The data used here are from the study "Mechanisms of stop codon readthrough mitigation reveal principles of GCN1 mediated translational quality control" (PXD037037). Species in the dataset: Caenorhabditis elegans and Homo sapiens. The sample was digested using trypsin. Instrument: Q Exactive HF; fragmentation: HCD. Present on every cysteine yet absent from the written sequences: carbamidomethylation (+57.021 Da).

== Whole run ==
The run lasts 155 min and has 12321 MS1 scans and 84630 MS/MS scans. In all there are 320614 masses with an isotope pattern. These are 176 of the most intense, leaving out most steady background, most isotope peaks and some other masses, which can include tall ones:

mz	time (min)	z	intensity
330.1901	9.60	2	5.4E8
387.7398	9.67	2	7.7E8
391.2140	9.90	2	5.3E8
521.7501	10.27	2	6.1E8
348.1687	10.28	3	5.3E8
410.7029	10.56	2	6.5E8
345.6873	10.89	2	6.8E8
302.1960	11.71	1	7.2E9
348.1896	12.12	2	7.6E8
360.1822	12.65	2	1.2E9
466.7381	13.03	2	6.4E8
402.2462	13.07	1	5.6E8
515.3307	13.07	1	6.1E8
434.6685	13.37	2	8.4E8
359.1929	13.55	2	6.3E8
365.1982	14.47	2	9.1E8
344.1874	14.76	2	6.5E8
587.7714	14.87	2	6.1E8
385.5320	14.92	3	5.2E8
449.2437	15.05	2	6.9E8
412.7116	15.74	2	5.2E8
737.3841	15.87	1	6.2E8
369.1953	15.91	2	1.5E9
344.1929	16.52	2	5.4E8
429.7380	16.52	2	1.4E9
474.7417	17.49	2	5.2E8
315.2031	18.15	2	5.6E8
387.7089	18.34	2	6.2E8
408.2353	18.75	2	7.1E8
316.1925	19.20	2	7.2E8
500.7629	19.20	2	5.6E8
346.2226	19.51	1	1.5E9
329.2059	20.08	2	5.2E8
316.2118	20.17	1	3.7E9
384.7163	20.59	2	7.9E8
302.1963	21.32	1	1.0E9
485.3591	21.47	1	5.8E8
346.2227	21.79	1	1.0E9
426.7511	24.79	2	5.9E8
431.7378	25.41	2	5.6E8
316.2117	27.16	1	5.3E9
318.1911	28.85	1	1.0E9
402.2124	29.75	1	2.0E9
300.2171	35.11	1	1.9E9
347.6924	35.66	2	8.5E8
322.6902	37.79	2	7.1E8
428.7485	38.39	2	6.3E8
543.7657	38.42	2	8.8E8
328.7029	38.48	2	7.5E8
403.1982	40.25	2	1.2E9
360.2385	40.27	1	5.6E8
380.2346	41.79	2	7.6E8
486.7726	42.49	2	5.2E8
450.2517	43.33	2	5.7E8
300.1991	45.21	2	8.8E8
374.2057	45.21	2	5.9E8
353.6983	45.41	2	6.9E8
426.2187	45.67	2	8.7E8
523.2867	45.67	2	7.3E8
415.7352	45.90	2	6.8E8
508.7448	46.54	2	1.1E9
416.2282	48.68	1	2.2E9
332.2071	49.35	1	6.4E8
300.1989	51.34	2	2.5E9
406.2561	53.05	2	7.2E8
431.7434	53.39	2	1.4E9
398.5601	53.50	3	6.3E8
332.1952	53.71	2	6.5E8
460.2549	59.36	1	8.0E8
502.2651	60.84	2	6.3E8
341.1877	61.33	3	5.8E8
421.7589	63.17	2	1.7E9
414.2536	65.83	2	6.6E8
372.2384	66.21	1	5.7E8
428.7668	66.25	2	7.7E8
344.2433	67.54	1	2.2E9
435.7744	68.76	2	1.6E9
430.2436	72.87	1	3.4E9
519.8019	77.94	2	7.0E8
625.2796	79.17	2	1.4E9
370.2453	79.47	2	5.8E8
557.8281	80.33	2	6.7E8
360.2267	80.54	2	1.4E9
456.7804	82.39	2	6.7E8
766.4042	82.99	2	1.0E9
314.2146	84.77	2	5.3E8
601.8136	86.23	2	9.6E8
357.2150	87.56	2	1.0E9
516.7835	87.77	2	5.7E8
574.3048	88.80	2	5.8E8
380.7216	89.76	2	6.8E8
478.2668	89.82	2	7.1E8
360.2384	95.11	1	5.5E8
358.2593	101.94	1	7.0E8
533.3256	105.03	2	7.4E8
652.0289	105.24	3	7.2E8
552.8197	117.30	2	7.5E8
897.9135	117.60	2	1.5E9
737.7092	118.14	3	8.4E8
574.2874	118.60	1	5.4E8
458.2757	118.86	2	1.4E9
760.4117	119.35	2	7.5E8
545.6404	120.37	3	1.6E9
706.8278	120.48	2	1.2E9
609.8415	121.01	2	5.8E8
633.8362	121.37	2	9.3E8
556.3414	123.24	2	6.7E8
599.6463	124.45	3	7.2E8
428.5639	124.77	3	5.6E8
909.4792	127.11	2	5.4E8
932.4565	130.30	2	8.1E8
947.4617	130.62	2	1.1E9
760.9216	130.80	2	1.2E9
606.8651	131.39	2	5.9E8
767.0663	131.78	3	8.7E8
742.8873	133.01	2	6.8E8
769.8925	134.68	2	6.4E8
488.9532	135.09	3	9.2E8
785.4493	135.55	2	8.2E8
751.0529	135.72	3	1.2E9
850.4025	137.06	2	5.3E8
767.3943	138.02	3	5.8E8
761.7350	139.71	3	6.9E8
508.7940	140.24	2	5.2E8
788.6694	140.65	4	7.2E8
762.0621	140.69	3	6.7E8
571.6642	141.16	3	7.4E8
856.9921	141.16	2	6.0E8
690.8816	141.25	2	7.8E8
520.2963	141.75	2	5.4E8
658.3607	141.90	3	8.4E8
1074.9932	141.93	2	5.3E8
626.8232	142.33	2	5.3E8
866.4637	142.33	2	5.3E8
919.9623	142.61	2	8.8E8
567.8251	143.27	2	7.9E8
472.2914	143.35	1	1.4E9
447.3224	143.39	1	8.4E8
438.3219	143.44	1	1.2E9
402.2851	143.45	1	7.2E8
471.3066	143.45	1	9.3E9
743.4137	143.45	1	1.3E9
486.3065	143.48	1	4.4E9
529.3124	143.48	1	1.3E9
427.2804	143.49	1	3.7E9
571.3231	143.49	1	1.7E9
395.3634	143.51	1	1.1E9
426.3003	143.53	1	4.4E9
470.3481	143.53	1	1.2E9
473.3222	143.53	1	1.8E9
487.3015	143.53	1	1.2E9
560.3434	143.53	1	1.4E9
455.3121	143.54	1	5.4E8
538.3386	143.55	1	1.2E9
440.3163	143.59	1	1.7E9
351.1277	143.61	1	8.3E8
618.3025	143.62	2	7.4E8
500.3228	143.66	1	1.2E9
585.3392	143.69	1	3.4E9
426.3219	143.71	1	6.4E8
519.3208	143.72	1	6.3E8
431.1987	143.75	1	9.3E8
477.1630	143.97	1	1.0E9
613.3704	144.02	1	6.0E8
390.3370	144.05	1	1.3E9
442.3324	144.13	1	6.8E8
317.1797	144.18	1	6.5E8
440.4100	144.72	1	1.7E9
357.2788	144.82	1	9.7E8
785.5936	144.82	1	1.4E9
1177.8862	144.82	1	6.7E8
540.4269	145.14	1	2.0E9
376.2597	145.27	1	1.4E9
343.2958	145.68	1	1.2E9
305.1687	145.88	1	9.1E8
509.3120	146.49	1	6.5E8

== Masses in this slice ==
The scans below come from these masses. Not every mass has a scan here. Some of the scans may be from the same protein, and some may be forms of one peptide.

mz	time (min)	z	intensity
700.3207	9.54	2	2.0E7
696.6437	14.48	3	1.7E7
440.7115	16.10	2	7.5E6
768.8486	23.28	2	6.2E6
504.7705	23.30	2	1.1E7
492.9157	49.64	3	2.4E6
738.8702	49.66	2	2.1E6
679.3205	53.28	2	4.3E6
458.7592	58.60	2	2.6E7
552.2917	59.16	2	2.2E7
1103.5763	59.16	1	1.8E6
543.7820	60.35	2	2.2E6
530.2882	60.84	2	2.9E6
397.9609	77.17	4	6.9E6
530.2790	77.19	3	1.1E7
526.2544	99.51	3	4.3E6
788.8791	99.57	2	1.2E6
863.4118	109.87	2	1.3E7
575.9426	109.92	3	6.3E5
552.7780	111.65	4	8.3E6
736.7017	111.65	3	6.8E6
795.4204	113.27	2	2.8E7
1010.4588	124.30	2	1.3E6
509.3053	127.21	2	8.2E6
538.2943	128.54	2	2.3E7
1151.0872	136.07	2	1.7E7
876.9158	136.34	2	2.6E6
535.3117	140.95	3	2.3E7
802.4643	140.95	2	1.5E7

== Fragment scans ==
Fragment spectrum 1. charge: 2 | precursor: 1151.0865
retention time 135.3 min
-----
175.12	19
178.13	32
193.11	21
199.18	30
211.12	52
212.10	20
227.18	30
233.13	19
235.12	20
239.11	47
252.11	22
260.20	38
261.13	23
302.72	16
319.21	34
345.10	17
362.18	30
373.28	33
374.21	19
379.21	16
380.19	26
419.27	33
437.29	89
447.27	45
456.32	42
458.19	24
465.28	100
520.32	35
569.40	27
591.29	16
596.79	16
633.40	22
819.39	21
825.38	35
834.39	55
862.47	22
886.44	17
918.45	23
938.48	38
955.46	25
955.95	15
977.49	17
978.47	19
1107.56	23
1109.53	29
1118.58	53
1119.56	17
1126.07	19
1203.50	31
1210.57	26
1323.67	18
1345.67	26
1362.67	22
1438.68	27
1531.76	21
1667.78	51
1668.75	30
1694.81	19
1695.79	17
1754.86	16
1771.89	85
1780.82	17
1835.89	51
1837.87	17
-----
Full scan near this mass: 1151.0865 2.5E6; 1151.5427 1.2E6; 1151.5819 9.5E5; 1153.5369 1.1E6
Best match: LQHNLYWTHGTASLENLFR as its M+1 isotope (medium, 65%)
Ions assigned: y1 = 175.12, b3-NH3 = 362.18, b3 = 379.21, b7 = 955.46, y10 = 1107.56, y12 = 1345.67, y13 = 1531.76, y14 = 1694.81

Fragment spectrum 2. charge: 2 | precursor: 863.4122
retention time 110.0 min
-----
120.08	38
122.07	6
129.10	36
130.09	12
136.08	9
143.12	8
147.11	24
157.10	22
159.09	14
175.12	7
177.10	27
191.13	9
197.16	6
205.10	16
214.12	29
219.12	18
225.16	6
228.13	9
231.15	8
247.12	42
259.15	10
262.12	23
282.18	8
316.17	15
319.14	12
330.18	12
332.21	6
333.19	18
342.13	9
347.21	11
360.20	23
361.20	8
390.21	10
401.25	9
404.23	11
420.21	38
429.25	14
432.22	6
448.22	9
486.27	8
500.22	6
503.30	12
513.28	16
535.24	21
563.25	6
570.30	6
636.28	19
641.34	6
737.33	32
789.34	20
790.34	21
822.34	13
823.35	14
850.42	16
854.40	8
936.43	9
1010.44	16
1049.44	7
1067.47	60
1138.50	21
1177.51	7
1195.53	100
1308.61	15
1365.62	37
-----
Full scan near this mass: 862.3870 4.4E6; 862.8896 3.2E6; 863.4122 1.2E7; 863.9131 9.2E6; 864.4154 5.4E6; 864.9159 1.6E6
Best match: GVGFGLGAGCLTTDSGEK (high, 99%)
Ions assigned: immonium F = 120.08, a2 = 129.10, y1-NH3 = 130.09, y1 = 147.11, b2 = 157.10, internal GF-CO = 177.10, internal GF = 205.10, b3 = 214.12, internal GLG = 228.13, y4 = 420.21, b6-H2O = 513.28, y5 = 535.24, b7-H2O = 570.30, y6 = 636.28, b8-H2O = 641.34, y7 = 737.33, y8 = 850.42, precursor-H2O++ = 854.40, y9 = 1010.44, y10 = 1067.47, y11 = 1138.50, y12-H2O = 1177.51, y12 = 1195.53, y13 = 1308.61, y14 = 1365.62

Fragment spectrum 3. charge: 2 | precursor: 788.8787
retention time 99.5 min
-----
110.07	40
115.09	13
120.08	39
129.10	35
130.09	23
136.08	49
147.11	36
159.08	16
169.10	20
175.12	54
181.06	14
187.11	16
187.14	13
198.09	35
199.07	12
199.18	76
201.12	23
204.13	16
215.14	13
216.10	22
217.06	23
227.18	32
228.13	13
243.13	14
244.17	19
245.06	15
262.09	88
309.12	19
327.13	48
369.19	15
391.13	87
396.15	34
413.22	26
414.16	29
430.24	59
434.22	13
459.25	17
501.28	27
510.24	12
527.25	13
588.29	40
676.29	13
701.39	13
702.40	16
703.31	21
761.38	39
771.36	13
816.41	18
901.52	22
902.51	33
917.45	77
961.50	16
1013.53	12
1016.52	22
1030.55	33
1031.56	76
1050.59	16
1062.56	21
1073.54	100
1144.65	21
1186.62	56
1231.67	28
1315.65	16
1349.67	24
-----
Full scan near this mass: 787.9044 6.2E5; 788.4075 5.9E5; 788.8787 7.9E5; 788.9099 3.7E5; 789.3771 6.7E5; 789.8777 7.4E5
Best match: M(ox)NELGVTIDEFHR (high, 99%)
Ions assigned: immonium H = 110.07, immonium F = 120.08, y1 = 175.12, b2-CH4SO = 198.09, b2-NH3 = 245.06, b2 = 262.09, b3-CH4SO = 327.13, b3 = 391.13, y3 = 459.25, y4 = 588.29, y5 = 703.31, y6 = 816.41, y7 = 917.45, y8 = 1016.52, y9 = 1073.54, y10 = 1186.62
Likely also present: ESQSIELSSLAPGTR/2 at m/z 787.91, with y4 = 430.24, y5 = 501.28, y7 = 701.39, y10 = 1030.55

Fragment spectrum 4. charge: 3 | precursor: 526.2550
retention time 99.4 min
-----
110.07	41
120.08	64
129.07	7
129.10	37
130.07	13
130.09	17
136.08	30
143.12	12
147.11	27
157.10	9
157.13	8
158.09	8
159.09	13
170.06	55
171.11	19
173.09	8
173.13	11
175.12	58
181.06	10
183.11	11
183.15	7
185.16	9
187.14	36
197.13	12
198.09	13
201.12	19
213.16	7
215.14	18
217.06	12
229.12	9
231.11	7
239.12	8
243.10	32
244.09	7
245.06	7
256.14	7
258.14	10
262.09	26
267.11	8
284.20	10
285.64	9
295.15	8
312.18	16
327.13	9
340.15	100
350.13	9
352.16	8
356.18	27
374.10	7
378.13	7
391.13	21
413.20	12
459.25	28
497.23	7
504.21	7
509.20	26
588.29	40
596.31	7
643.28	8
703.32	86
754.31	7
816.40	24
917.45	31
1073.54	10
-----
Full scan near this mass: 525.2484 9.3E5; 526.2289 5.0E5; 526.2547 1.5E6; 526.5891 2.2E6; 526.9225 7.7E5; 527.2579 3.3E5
The same neutral mass as scan 3, in a different charge state and at about the same time. Recurring here: that scan's b3, y1, y3, y4, y5, y6, y7 and y9.
Best match: M(ox)NELGVTIDEFHR (high, 99%)
Ions assigned: immonium H = 110.07, immonium F = 120.08, internal GV-CO = 129.10, internal LG-CO = 143.12, internal GV = 157.10, y1-NH3 = 158.09, internal LG = 171.11, internal VT-CO = 173.13, y1 = 175.12, internal VT-H2O = 183.11, internal TI-CO = 187.14, internal TI-H2O = 197.13, b2-CH4SO = 198.09, internal VT = 201.12, internal TI = 215.14, internal ID = 229.12, internal NE = 244.09, b2-NH3 = 245.06, internal GVT = 258.14, b2 = 262.09, y4-H2O++ = 285.64, y2-NH3 = 295.15, y2 = 312.18, b3-CH4SO = 327.13, y5++ = 352.16, b3-NH3 = 374.10, b3 = 391.13, y3 = 459.25, b5-CH4SO = 497.23, b4 = 504.21, y4 = 588.29, b6-CH4SO = 596.31, b6-NH3 = 643.28, y5 = 703.32, y6 = 816.40, y7 = 917.45, y9 = 1073.54

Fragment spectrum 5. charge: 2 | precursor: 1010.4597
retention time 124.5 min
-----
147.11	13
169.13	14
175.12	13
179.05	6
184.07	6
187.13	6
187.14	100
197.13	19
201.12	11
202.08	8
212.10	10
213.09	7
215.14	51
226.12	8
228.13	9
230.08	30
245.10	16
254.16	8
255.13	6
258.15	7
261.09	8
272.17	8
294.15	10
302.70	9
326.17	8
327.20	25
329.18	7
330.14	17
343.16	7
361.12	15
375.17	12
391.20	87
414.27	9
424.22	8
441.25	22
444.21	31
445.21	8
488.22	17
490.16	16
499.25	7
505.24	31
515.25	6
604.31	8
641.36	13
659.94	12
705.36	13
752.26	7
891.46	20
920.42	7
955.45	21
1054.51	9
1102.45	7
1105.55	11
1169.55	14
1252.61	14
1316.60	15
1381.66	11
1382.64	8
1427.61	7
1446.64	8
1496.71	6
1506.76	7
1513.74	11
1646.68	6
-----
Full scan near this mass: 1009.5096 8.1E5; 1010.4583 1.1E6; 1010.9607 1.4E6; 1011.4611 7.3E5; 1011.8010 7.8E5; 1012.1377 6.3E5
Best match: TINDMEFDVSYTVNPM(ox)K (high, 99%)
Ions assigned: y1 = 147.11, a2 = 187.14, b2-H2O = 197.13, internal TV = 201.12, internal ND-CO = 202.08, internal NP = 212.10, b2 = 215.14, internal IN = 228.13, internal ND = 230.08, internal PM(ox) = 245.10, internal ME = 261.09, y2 = 294.15, y3-CH4SO = 327.20, b3 = 329.18, internal IND = 343.16, internal NDM = 361.12, y3 = 391.20, y4-CH4SO = 441.25, b4 = 444.21, y4-NH3 = 488.22, internal NDME = 490.16, y4 = 505.24, y5 = 604.31, y6-CH4SO = 641.36, y6 = 705.36, y8-CH4SO = 891.46, y8 = 955.45, y9 = 1054.51, y10-CH4SO = 1105.55, y10 = 1169.55, y11-CH4SO = 1252.61, y11 = 1316.60, y12-CH4SO = 1381.66

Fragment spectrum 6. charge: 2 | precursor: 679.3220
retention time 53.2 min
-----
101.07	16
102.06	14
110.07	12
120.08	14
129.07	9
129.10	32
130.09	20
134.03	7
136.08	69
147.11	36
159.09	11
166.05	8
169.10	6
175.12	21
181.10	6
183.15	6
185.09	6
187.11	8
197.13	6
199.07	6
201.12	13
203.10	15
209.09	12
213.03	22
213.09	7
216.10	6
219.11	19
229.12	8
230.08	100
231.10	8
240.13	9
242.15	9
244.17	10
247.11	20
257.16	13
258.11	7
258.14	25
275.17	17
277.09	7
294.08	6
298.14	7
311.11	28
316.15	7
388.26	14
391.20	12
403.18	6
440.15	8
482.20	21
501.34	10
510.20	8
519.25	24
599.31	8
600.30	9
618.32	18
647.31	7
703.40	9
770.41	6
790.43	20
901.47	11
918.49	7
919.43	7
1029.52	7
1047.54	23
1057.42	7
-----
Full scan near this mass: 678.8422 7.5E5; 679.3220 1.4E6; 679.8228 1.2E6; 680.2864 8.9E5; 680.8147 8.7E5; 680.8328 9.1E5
Best match: YM(ox)EQSSDLLQK (high, 99%)
Ions assigned: immonium Q = 101.07, immonium E = 102.06, y1-H2O = 129.10, y1-NH3 = 130.09, immonium Y = 136.08, y1 = 147.11, b2-CH4SO = 247.11, y2-H2O = 257.16, y2-NH3 = 258.14, y2 = 275.17, internal SDL-H2O = 298.14, b2 = 311.11, internal SDL = 316.15, y3 = 388.26, internal SSDL = 403.18, b3 = 440.15, y4 = 501.34, y6 = 703.40, y7 = 790.43, y8-NH3 = 901.47, y8 = 918.49, y9-H2O = 1029.52, y9 = 1047.54

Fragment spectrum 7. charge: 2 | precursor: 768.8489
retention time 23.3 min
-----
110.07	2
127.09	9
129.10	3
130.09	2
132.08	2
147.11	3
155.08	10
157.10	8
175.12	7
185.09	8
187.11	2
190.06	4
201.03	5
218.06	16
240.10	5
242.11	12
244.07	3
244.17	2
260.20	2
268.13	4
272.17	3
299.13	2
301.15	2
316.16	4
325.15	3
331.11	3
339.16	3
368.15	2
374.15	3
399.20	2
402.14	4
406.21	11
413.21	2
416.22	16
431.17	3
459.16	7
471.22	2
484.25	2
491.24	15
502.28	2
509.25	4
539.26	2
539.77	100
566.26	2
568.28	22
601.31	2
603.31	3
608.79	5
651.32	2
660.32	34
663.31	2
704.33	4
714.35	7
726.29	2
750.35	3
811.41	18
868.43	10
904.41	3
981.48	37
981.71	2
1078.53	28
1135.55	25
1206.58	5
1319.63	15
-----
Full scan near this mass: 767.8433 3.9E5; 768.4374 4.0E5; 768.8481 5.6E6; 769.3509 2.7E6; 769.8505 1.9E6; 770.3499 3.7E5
Best match: GCP(ox)AGPP(ox)GPP(ox)GQP(ox)GAR (medium, 75%)
Ions assigned: internal GP-CO = 127.09, internal GP = 155.08, internal P(ox)A-CO = 157.10, y1 = 175.12, internal P(ox)A = 185.09, a2 = 190.06, b2 = 218.06, internal QP(ox) = 242.11, internal GPP(ox) = 268.13, internal P(ox)GQ = 299.13, internal GPP(ox)G = 325.15, b3 = 331.11, internal P(ox)AGP = 339.16, a4 = 374.15, y4-NH3 = 399.20, b4 = 402.14, y8++ = 406.21, y4 = 416.22, a5 = 431.17, b5 = 459.16, y10++ = 491.24, y11++ = 539.77, y12++ = 568.28, y6 = 601.31, y14++ = 660.32, y7 = 714.35, b8 = 726.29, y8 = 811.41, y9 = 868.43, y10 = 981.48, y11 = 1078.53, y12 = 1135.55, y13 = 1206.58, y14 = 1319.63

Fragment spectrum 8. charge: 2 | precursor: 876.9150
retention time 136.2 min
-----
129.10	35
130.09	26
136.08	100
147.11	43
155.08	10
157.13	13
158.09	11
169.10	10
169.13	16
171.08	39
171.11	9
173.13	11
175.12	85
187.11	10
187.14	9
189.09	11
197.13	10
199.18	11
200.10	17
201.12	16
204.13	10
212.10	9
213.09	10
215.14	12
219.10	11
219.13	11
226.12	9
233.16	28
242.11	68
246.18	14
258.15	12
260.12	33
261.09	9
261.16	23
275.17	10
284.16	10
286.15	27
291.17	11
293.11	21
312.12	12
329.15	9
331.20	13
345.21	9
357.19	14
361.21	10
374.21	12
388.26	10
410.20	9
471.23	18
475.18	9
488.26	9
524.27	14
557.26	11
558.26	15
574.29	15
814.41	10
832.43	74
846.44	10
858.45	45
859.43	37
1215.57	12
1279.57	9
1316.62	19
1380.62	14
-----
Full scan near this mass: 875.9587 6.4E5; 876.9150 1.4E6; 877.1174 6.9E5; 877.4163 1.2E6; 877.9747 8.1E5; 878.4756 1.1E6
Best match: TSAITSMM(ox)NYLYDVK (low, 55%); TSAITSM(ox)MNYLYDVK (low, 45%)
Ions assigned under the best match: y1-H2O = 129.10, y1-NH3 = 130.09, immonium Y = 136.08, y1 = 147.11, b2-H2O = 171.08, b2 = 189.09, b3-H2O = 242.11, y2 = 246.18, b3 = 260.12, y3 = 361.21, y4 = 524.27, y10-CH4SO = 1215.57, y10 = 1279.57, y11-CH4SO = 1316.62, y11 = 1380.62

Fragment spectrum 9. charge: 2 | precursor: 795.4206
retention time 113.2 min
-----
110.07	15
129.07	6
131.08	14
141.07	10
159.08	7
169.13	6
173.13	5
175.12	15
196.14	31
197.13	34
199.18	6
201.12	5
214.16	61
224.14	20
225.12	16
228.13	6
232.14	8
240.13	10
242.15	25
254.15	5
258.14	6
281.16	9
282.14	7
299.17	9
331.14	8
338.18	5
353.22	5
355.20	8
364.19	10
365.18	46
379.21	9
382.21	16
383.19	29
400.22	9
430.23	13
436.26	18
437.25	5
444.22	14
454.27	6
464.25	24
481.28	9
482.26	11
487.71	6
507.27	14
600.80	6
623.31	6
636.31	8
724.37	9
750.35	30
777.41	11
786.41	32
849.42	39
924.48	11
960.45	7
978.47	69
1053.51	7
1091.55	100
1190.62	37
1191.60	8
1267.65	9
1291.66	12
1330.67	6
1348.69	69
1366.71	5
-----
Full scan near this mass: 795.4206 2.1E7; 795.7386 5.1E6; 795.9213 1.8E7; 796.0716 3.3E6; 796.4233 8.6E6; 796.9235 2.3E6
Best match: not identified

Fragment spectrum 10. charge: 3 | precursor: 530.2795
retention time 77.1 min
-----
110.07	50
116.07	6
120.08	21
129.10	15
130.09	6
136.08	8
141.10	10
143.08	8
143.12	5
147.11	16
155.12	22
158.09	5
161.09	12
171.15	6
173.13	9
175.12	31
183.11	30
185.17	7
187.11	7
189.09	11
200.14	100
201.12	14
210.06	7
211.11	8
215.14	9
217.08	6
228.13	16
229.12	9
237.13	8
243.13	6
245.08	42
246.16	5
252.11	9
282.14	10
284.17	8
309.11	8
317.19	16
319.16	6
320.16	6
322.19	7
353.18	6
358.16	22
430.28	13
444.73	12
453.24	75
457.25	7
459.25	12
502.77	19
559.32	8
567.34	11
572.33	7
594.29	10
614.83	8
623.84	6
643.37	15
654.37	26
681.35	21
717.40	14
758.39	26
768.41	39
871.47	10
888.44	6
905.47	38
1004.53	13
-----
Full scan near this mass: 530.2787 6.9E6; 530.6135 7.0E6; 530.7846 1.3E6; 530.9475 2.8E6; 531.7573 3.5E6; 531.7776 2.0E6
Best match: NLDELVHNSHLAAR (high, 99%)
Ions assigned: immonium H = 110.07, internal AA = 143.08, y1-NH3 = 158.09, y1 = 175.12, a2 = 200.14, internal LD-CO = 201.12, b2-NH3 = 211.11, internal EL-CO = 215.14, internal DE-CO = 217.08, b2 = 228.13, internal LD = 229.12, internal VH = 237.13, internal EL = 243.13, internal DE = 245.08, y2 = 246.16, internal HN = 252.11, y3 = 317.19, internal HLA = 322.19, internal LDE = 358.16, y4 = 430.28, y8-NH3++ = 444.73, y8++ = 453.24, y9++ = 502.77, y10++ = 559.32, y5 = 567.34, y11-H2O++ = 614.83, y11++ = 623.84, y6 = 654.37, y12++ = 681.35, y7 = 768.41, y8-NH3 = 888.44, y8 = 905.47, y9 = 1004.53

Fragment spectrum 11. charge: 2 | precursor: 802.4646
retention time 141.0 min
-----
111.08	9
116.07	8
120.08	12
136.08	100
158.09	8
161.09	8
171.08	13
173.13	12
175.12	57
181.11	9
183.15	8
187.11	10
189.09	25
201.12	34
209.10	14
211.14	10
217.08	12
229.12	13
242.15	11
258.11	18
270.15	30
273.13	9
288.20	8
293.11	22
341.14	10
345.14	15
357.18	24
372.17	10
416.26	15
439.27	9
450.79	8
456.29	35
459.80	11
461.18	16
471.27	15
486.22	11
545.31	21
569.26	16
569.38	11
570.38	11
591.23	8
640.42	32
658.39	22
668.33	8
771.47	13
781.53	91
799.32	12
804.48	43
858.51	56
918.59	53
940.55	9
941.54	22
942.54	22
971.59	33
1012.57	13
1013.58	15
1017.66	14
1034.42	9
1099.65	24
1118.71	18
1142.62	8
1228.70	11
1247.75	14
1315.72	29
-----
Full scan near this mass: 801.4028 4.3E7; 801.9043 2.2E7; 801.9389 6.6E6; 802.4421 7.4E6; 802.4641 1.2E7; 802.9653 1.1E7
Best match: DLQETVHPLVAILR (high, 99%)
Ions assigned: y1-NH3 = 158.09, y1 = 175.12, a2 = 201.12, b2 = 229.12, y2 = 288.20, b3 = 357.18, y8++ = 459.80, b4 = 486.22, b5-H2O = 569.26, b6-H2O = 668.33, y7 = 781.53, y8 = 918.59, y9 = 1017.66, y10 = 1118.71, y11 = 1247.75

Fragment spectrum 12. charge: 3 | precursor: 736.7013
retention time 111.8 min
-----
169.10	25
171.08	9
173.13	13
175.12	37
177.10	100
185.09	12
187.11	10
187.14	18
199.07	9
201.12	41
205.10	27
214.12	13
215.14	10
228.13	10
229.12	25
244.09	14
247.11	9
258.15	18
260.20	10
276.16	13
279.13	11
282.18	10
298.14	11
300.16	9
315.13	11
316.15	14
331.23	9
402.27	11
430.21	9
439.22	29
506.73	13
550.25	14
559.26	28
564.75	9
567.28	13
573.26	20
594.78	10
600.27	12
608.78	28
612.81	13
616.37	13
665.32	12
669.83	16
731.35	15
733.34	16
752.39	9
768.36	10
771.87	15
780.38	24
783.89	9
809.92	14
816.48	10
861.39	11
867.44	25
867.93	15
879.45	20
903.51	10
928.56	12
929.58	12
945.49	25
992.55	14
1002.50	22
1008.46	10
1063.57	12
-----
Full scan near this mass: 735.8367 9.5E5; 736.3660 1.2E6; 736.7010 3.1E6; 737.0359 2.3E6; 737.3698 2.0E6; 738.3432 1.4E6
Best match: VESLANEAEESGSSTVDVAALK as its M+2 isotope (fairly high, 90%)
Ions assigned: a2 = 201.12, b2 = 229.12, y2 = 260.20, b3-H2O = 298.14, b3 = 316.15, y3 = 331.23, y4 = 402.27, y6 = 616.37, y8 = 816.48, y9 = 903.51

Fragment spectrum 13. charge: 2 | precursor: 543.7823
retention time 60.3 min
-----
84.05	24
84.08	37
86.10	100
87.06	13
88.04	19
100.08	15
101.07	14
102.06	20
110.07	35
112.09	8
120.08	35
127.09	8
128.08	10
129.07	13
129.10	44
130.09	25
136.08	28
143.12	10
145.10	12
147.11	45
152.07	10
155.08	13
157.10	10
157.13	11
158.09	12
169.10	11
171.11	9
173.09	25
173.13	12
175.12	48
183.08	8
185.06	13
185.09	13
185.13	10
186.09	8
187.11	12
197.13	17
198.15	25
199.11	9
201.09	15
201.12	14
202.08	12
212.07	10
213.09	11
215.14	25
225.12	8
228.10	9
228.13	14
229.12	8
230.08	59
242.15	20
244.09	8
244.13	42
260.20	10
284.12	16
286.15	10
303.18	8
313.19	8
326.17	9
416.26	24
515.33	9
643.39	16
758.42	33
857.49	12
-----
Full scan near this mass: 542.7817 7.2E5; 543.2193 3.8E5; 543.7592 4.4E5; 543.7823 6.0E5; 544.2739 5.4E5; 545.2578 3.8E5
Best match: DNVDQVLQR (high, 99%)
Ions assigned: immonium Q-NH3 = 84.05, immonium L/I = 86.10, immonium N = 87.06, a1 = 88.04, immonium Q = 101.07, immonium R-NH3 = 112.09, y1-NH3 = 158.09, y1 = 175.12, a2 = 202.08, b2-H2O = 212.07, b2 = 230.08, y2-NH3 = 286.15, y2 = 303.18, y3 = 416.26, y4 = 515.33, y5 = 643.39, y6 = 758.42, y7 = 857.49

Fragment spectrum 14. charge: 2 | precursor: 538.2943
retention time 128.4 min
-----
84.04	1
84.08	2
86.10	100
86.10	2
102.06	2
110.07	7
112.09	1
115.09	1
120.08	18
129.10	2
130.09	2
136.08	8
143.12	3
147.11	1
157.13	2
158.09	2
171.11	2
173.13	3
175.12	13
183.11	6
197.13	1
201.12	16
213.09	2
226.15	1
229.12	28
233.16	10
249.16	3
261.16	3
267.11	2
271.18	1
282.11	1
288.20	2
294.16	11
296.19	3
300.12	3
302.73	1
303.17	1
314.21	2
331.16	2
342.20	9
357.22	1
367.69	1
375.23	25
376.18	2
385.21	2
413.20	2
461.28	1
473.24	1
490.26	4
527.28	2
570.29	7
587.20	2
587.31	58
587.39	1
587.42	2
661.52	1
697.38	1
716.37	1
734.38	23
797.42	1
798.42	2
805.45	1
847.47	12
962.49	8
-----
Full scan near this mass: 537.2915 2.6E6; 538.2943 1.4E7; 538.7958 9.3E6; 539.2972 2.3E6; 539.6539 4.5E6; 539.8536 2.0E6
Best match: LDIFPDSLR (high, 99%)
Ions assigned: immonium L/I = 86.10, immonium R-NH3 = 112.09, immonium F = 120.08, y1-NH3 = 158.09, y1 = 175.12, a2 = 201.12, internal PD = 213.09, b2 = 229.12, internal IF-CO = 233.16, internal IF = 261.16, y2-NH3 = 271.18, internal PDS-H2O = 282.11, y2 = 288.20, y5++ = 294.16, internal PDS = 300.12, a3 = 314.21, b3 = 342.20, y3-H2O = 357.22, y6++ = 367.69, y3 = 375.23, internal DIF = 376.18, internal PDSL = 413.20, y4-NH3 = 473.24, y4 = 490.26, y5-NH3 = 570.29, y5 = 587.31, y6-H2O = 716.37, y6 = 734.38, y7 = 847.47, y8 = 962.49

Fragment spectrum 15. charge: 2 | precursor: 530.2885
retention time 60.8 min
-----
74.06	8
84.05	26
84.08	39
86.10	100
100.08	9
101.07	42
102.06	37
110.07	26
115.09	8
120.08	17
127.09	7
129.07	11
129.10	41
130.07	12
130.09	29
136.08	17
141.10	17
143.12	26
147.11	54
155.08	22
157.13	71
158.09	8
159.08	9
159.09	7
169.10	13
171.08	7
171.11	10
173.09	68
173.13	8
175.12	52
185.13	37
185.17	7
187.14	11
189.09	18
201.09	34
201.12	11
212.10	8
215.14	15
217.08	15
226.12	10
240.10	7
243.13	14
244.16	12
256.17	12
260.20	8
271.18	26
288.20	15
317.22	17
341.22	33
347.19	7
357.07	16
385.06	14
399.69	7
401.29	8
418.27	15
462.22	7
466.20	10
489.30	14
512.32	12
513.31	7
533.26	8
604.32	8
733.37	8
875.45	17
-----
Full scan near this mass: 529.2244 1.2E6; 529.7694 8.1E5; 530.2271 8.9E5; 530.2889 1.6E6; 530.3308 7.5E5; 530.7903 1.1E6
Best match: AIAASLADAEK (high, 99%)
Ions assigned: immonium E-H2O = 84.05, immonium K-NH3 = 84.08, immonium L/I = 86.10, immonium E = 102.06, y1-H2O = 129.10, y1-NH3 = 130.09, y1 = 147.11, a2 = 157.13, b2 = 185.13, b3 = 256.17, y3 = 347.19, y4 = 462.22, y5 = 533.26, y7 = 733.37, y9 = 875.45

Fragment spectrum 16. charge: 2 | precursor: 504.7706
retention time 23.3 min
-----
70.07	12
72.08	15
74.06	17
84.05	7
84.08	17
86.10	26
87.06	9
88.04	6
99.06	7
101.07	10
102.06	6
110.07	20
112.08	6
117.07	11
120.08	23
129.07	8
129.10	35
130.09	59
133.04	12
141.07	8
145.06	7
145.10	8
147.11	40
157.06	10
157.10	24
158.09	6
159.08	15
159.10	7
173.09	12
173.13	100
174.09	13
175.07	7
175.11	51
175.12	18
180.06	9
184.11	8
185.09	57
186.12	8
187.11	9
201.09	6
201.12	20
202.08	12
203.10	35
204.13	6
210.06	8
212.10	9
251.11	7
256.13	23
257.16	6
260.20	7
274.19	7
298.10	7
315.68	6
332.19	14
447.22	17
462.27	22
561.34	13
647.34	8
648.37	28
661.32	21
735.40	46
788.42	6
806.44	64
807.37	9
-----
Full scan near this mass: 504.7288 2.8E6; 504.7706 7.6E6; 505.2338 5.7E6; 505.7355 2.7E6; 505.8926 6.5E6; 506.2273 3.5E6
Best match: TTASSVSTVR (high, 99%)
Ions assigned: immonium V = 72.08, a1 = 74.06, y1-NH3 = 158.09, a2 = 175.11, y1 = 175.12, b2-H2O = 185.09, b2 = 203.10, b3-H2O = 256.13, y2-NH3 = 257.16, y2 = 274.19, y6-H2O++ = 315.68, y4 = 462.27, y5 = 561.34, y6 = 648.37, y7 = 735.40, y8 = 806.44

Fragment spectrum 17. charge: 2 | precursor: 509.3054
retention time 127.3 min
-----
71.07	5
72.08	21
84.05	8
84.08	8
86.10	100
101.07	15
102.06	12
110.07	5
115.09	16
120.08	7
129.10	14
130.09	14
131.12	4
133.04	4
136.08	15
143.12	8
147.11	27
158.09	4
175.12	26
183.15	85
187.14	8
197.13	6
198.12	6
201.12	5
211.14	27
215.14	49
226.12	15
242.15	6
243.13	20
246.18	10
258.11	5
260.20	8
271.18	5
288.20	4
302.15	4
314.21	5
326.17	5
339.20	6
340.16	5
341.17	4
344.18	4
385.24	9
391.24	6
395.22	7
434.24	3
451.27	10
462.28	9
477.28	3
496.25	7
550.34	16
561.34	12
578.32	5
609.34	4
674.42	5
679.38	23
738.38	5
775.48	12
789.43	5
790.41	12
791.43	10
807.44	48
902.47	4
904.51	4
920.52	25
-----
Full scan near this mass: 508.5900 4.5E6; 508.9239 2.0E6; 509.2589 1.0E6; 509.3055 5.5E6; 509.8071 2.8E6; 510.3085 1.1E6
Best match: LETIVAMLK (high, 99%)
Ions assigned: immonium V = 72.08, immonium E-H2O = 84.05, immonium K-NH3 = 84.08, immonium L/I = 86.10, immonium E = 102.06, y1-H2O = 129.10, y1-NH3 = 130.09, y1 = 147.11, a2 = 215.14, b2 = 243.13, y2 = 260.20, internal VAM = 302.15, internal TIV = 314.21, b3-H2O = 326.17, b3 = 344.18, internal TIVA = 385.24, y3 = 391.24, y4 = 462.28, y5 = 561.34, y6 = 674.42, y7 = 775.48, y8 = 904.51

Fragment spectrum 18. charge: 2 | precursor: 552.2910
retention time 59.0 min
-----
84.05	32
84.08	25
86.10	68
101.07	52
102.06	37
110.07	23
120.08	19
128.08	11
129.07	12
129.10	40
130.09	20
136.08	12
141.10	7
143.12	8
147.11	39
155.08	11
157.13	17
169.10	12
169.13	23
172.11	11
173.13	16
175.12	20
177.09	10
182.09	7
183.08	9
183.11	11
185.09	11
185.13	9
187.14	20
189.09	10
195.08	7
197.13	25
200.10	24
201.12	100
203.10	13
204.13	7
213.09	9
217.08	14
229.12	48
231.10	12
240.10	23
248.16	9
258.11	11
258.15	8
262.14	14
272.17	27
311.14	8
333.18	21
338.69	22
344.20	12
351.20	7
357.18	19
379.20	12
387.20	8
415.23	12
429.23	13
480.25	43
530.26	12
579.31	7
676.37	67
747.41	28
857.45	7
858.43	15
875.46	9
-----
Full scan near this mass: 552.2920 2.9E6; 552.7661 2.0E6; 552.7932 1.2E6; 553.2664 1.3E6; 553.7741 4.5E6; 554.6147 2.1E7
Best match: VEQAPVFADK (high, 99%)
Ions assigned: immonium E-H2O = 84.05, immonium K-NH3 = 84.08, immonium Q = 101.07, immonium E = 102.06, immonium F = 120.08, y1-H2O = 129.10, y1-NH3 = 130.09, y1 = 147.11, a2 = 201.12, b2 = 229.12, y2 = 262.14, y3 = 333.18, y6++ = 338.69, internal PVF = 344.20, b3 = 357.18, internal APVF = 415.23, y8-H2O++ = 429.23, y4 = 480.25, internal PVFAD = 530.26, y5 = 579.31, y6 = 676.37, y7 = 747.41, y8-H2O = 857.45, y8-NH3 = 858.43, y8 = 875.46

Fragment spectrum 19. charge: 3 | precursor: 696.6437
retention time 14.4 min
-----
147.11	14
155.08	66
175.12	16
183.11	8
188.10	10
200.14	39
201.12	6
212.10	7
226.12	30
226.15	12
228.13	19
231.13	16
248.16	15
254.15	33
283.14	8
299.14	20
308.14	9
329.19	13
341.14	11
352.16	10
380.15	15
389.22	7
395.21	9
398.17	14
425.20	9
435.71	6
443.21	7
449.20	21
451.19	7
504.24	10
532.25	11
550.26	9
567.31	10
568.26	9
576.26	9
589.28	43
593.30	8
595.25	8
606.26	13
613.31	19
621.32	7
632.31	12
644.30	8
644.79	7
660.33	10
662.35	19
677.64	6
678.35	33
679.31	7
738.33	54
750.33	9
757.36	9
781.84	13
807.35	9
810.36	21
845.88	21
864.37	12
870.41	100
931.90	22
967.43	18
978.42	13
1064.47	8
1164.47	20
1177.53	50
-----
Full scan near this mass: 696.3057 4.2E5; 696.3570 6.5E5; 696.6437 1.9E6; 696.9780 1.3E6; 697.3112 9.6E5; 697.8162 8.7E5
Best match: GPAGDAGSP(ox)GQP(ox)GHP(ox)GSP(ox)GNPGR (medium, 70%)
Ions assigned: b2 = 155.08, y1 = 175.12, internal NP = 212.10, b3 = 226.12, b4 = 283.14, internal P(ox)GQ = 299.14, internal P(ox)GH = 308.14, y3 = 329.19, internal PAGD = 341.14, b5-H2O = 380.15, b5 = 398.17, y9++ = 435.71, b6-H2O = 451.19, y10++ = 504.24, y12++ = 589.28, b8-H2O = 595.25, internal P(ox)GQP(ox)GH = 606.26, y6 = 613.31, y13-H2O++ = 644.30, y13-NH3++ = 644.79, y22+++ = 677.64, y15++ = 738.33, y8 = 757.36, y16++ = 781.84, y17++ = 810.36, y18++ = 845.88, y9 = 870.41, y20++ = 931.90, y21++ = 967.43, y12 = 1177.53

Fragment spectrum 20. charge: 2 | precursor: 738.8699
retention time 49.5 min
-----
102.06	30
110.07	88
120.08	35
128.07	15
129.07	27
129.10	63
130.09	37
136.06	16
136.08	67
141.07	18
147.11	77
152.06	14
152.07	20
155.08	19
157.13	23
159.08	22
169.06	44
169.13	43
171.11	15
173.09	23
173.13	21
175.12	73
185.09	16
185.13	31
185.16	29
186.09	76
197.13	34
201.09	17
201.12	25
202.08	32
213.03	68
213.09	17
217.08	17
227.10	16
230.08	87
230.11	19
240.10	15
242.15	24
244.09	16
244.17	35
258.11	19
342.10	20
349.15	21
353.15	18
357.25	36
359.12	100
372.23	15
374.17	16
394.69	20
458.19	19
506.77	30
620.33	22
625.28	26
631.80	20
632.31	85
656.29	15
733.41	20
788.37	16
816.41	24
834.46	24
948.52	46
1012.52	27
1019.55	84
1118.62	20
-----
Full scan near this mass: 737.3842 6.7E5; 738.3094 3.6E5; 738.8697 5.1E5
Best match: DNEVANTLSETRK (high, 99%)
Ions assigned: immonium E = 102.06, y1-H2O = 129.10, y1-NH3 = 130.09, y1 = 147.11, a2 = 202.08, b2 = 230.08, b3-NH3 = 342.10, b3 = 359.12, b4 = 458.19, y5 = 620.33, y6 = 733.41, y7 = 834.46, y8 = 948.52, y9 = 1019.55, y10 = 1118.62

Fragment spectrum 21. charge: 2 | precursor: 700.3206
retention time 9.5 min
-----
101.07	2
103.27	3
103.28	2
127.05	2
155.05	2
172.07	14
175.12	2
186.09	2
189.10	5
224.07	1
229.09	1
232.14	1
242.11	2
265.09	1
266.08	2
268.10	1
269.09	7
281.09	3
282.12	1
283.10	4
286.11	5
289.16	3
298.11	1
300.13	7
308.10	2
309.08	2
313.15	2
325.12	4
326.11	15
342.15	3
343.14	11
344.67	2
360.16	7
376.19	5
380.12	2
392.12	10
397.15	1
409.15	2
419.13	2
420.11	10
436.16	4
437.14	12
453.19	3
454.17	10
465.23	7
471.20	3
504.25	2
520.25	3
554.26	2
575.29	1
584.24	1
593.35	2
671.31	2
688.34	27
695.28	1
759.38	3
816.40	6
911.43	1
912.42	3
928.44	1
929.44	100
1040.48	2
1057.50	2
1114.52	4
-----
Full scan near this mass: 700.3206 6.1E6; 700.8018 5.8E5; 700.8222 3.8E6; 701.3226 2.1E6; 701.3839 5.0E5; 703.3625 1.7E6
Best match: GNNGQP(ox)GAP(ox)AQSGGR (fairly high, 90%)
Ions assigned: immonium Q = 101.07, b2-NH3 = 155.05, b2 = 172.07, y1 = 175.12, internal GQ = 186.09, internal NN = 229.09, y2 = 232.14, internal QP(ox) = 242.11, b3-H2O = 268.10, b3-NH3 = 269.09, b3 = 286.11, y3 = 289.16, internal NGQ = 300.13, internal P(ox)AQ = 313.15, b4-H2O = 325.12, b4-NH3 = 326.11, b4 = 343.14, y7++ = 344.67, y4 = 376.19, b5-H2O = 453.19, b5-NH3 = 454.17, y10++ = 465.23, b5 = 471.20, y5 = 504.25, y11-H2O++ = 520.25, internal P(ox)GAP(ox)AQ = 554.26, y6 = 575.29, b6 = 584.24, y7-NH3 = 671.31, y7 = 688.34, b8-NH3 = 695.28, y8 = 759.38, y9 = 816.40, y10-H2O = 911.43, y10-NH3 = 912.42, y10 = 929.44, y11-NH3 = 1040.48, y11 = 1057.50, y12 = 1114.52

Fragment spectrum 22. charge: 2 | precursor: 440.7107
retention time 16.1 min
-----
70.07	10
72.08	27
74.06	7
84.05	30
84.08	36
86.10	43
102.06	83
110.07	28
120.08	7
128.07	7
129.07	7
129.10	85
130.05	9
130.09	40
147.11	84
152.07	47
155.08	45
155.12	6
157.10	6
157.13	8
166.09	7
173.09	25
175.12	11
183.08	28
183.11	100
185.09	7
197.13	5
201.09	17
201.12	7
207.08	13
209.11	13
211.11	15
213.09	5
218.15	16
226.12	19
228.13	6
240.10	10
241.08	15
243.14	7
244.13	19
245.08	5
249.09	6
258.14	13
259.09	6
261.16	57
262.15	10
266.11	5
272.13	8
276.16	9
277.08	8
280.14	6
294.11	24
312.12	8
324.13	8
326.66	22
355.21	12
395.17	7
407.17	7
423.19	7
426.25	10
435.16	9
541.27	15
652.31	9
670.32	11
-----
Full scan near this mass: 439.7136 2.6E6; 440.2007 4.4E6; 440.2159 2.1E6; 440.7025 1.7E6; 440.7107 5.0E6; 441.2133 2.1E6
Best match: (pyro)-QVEDAHAK (fairly high, 90%)
Ions assigned: immonium V = 72.08, a1 = 84.05, immonium K-NH3 = 84.08, immonium E = 102.06, immonium H = 110.07, y1-H2O = 129.10, y1-NH3 = 130.09, y1 = 147.11, a2 = 183.11, y2-NH3 = 201.12, b2 = 211.11, y2 = 218.15, internal AHA = 280.14, internal DAH = 324.13, y6-H2O++ = 326.66, y3 = 355.21, internal DAHA = 395.17, y4 = 426.25, y5 = 541.27, y6-H2O = 652.31, y6 = 670.32

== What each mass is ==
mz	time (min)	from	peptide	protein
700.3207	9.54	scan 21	GNNGQP(ox)GAP(ox)AQSGGR	col-143
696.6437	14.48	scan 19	GPAGDAGSP(ox)GQP(ox)GHP(ox)GSP(ox)GNPGR (uncertain)	col-143, if the peptide is right
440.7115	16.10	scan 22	(pyro)-QVEDAHAK	C18B2.5
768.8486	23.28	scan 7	GCP(ox)AGPP(ox)GPP(ox)GQP(ox)GAR (uncertain)	col-143, if the peptide is right
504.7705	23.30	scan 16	TTASSVSTVR	C18B2.5
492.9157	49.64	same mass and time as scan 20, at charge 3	DNEVANTLSETRK	cpg-24
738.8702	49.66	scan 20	DNEVANTLSETRK	cpg-24
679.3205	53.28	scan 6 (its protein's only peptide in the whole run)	YM(ox)EQSSDLLQK	DUF148 domain-containing protein (Q9TXQ6) (rests on one peptide)
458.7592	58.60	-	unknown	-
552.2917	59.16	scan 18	VEQAPVFADK	C18B2.5
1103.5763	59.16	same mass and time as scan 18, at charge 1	VEQAPVFADK	C18B2.5
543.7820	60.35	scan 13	DNVDQVLQR	gos-28
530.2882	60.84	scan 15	AIAASLADAEK	stam-1
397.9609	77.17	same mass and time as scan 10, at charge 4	NLDELVHNSHLAAR	gop-3
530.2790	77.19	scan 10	NLDELVHNSHLAAR	gop-3
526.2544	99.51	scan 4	M(ox)NELGVTIDEFHR	tmed-1
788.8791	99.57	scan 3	M(ox)NELGVTIDEFHR	tmed-1
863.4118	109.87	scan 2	GVGFGLGAGCLTTDSGEK	mlp-1
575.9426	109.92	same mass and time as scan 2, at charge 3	GVGFGLGAGCLTTDSGEK	mlp-1
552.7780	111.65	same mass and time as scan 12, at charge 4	VESLANEAEESGSSTVDVAALK as its M+2 isotope	ebp-2
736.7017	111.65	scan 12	VESLANEAEESGSSTVDVAALK as its M+2 isotope	ebp-2
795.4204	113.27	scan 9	unknown	-
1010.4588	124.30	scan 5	TINDMEFDVSYTVNPM(ox)K	cpg-24
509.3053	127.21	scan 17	LETIVAMLK	cpg-24
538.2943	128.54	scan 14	LDIFPDSLR	aass-1
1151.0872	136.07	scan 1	LQHNLYWTHGTASLENLFR as its M+1 isotope (uncertain)	C18B2.5, if the peptide is right
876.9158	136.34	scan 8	TSAITSMM(ox)NYLYDVK (site uncertain)	C18B2.5
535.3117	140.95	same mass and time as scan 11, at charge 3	DLQETVHPLVAILR	C18B2.5
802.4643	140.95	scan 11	DLQETVHPLVAILR	C18B2.5

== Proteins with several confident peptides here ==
- Scans 5, 17 and 20: 3 peptides of Chondroitin sulfate proteoglycan 4 (cpg-24, Q8WSN8). These scans cover residues 142-167 and 169-181 of its 201 residues.
- Scans 8, 11, 16, 18 and 22: 5 peptides of G domain-containing protein (C18B2.5, H2KYV3). These scans cover residues 39-48, 323-330, 480-494, 667-680 and 687-696 of its 699 residues. Scan 1 may belong here too.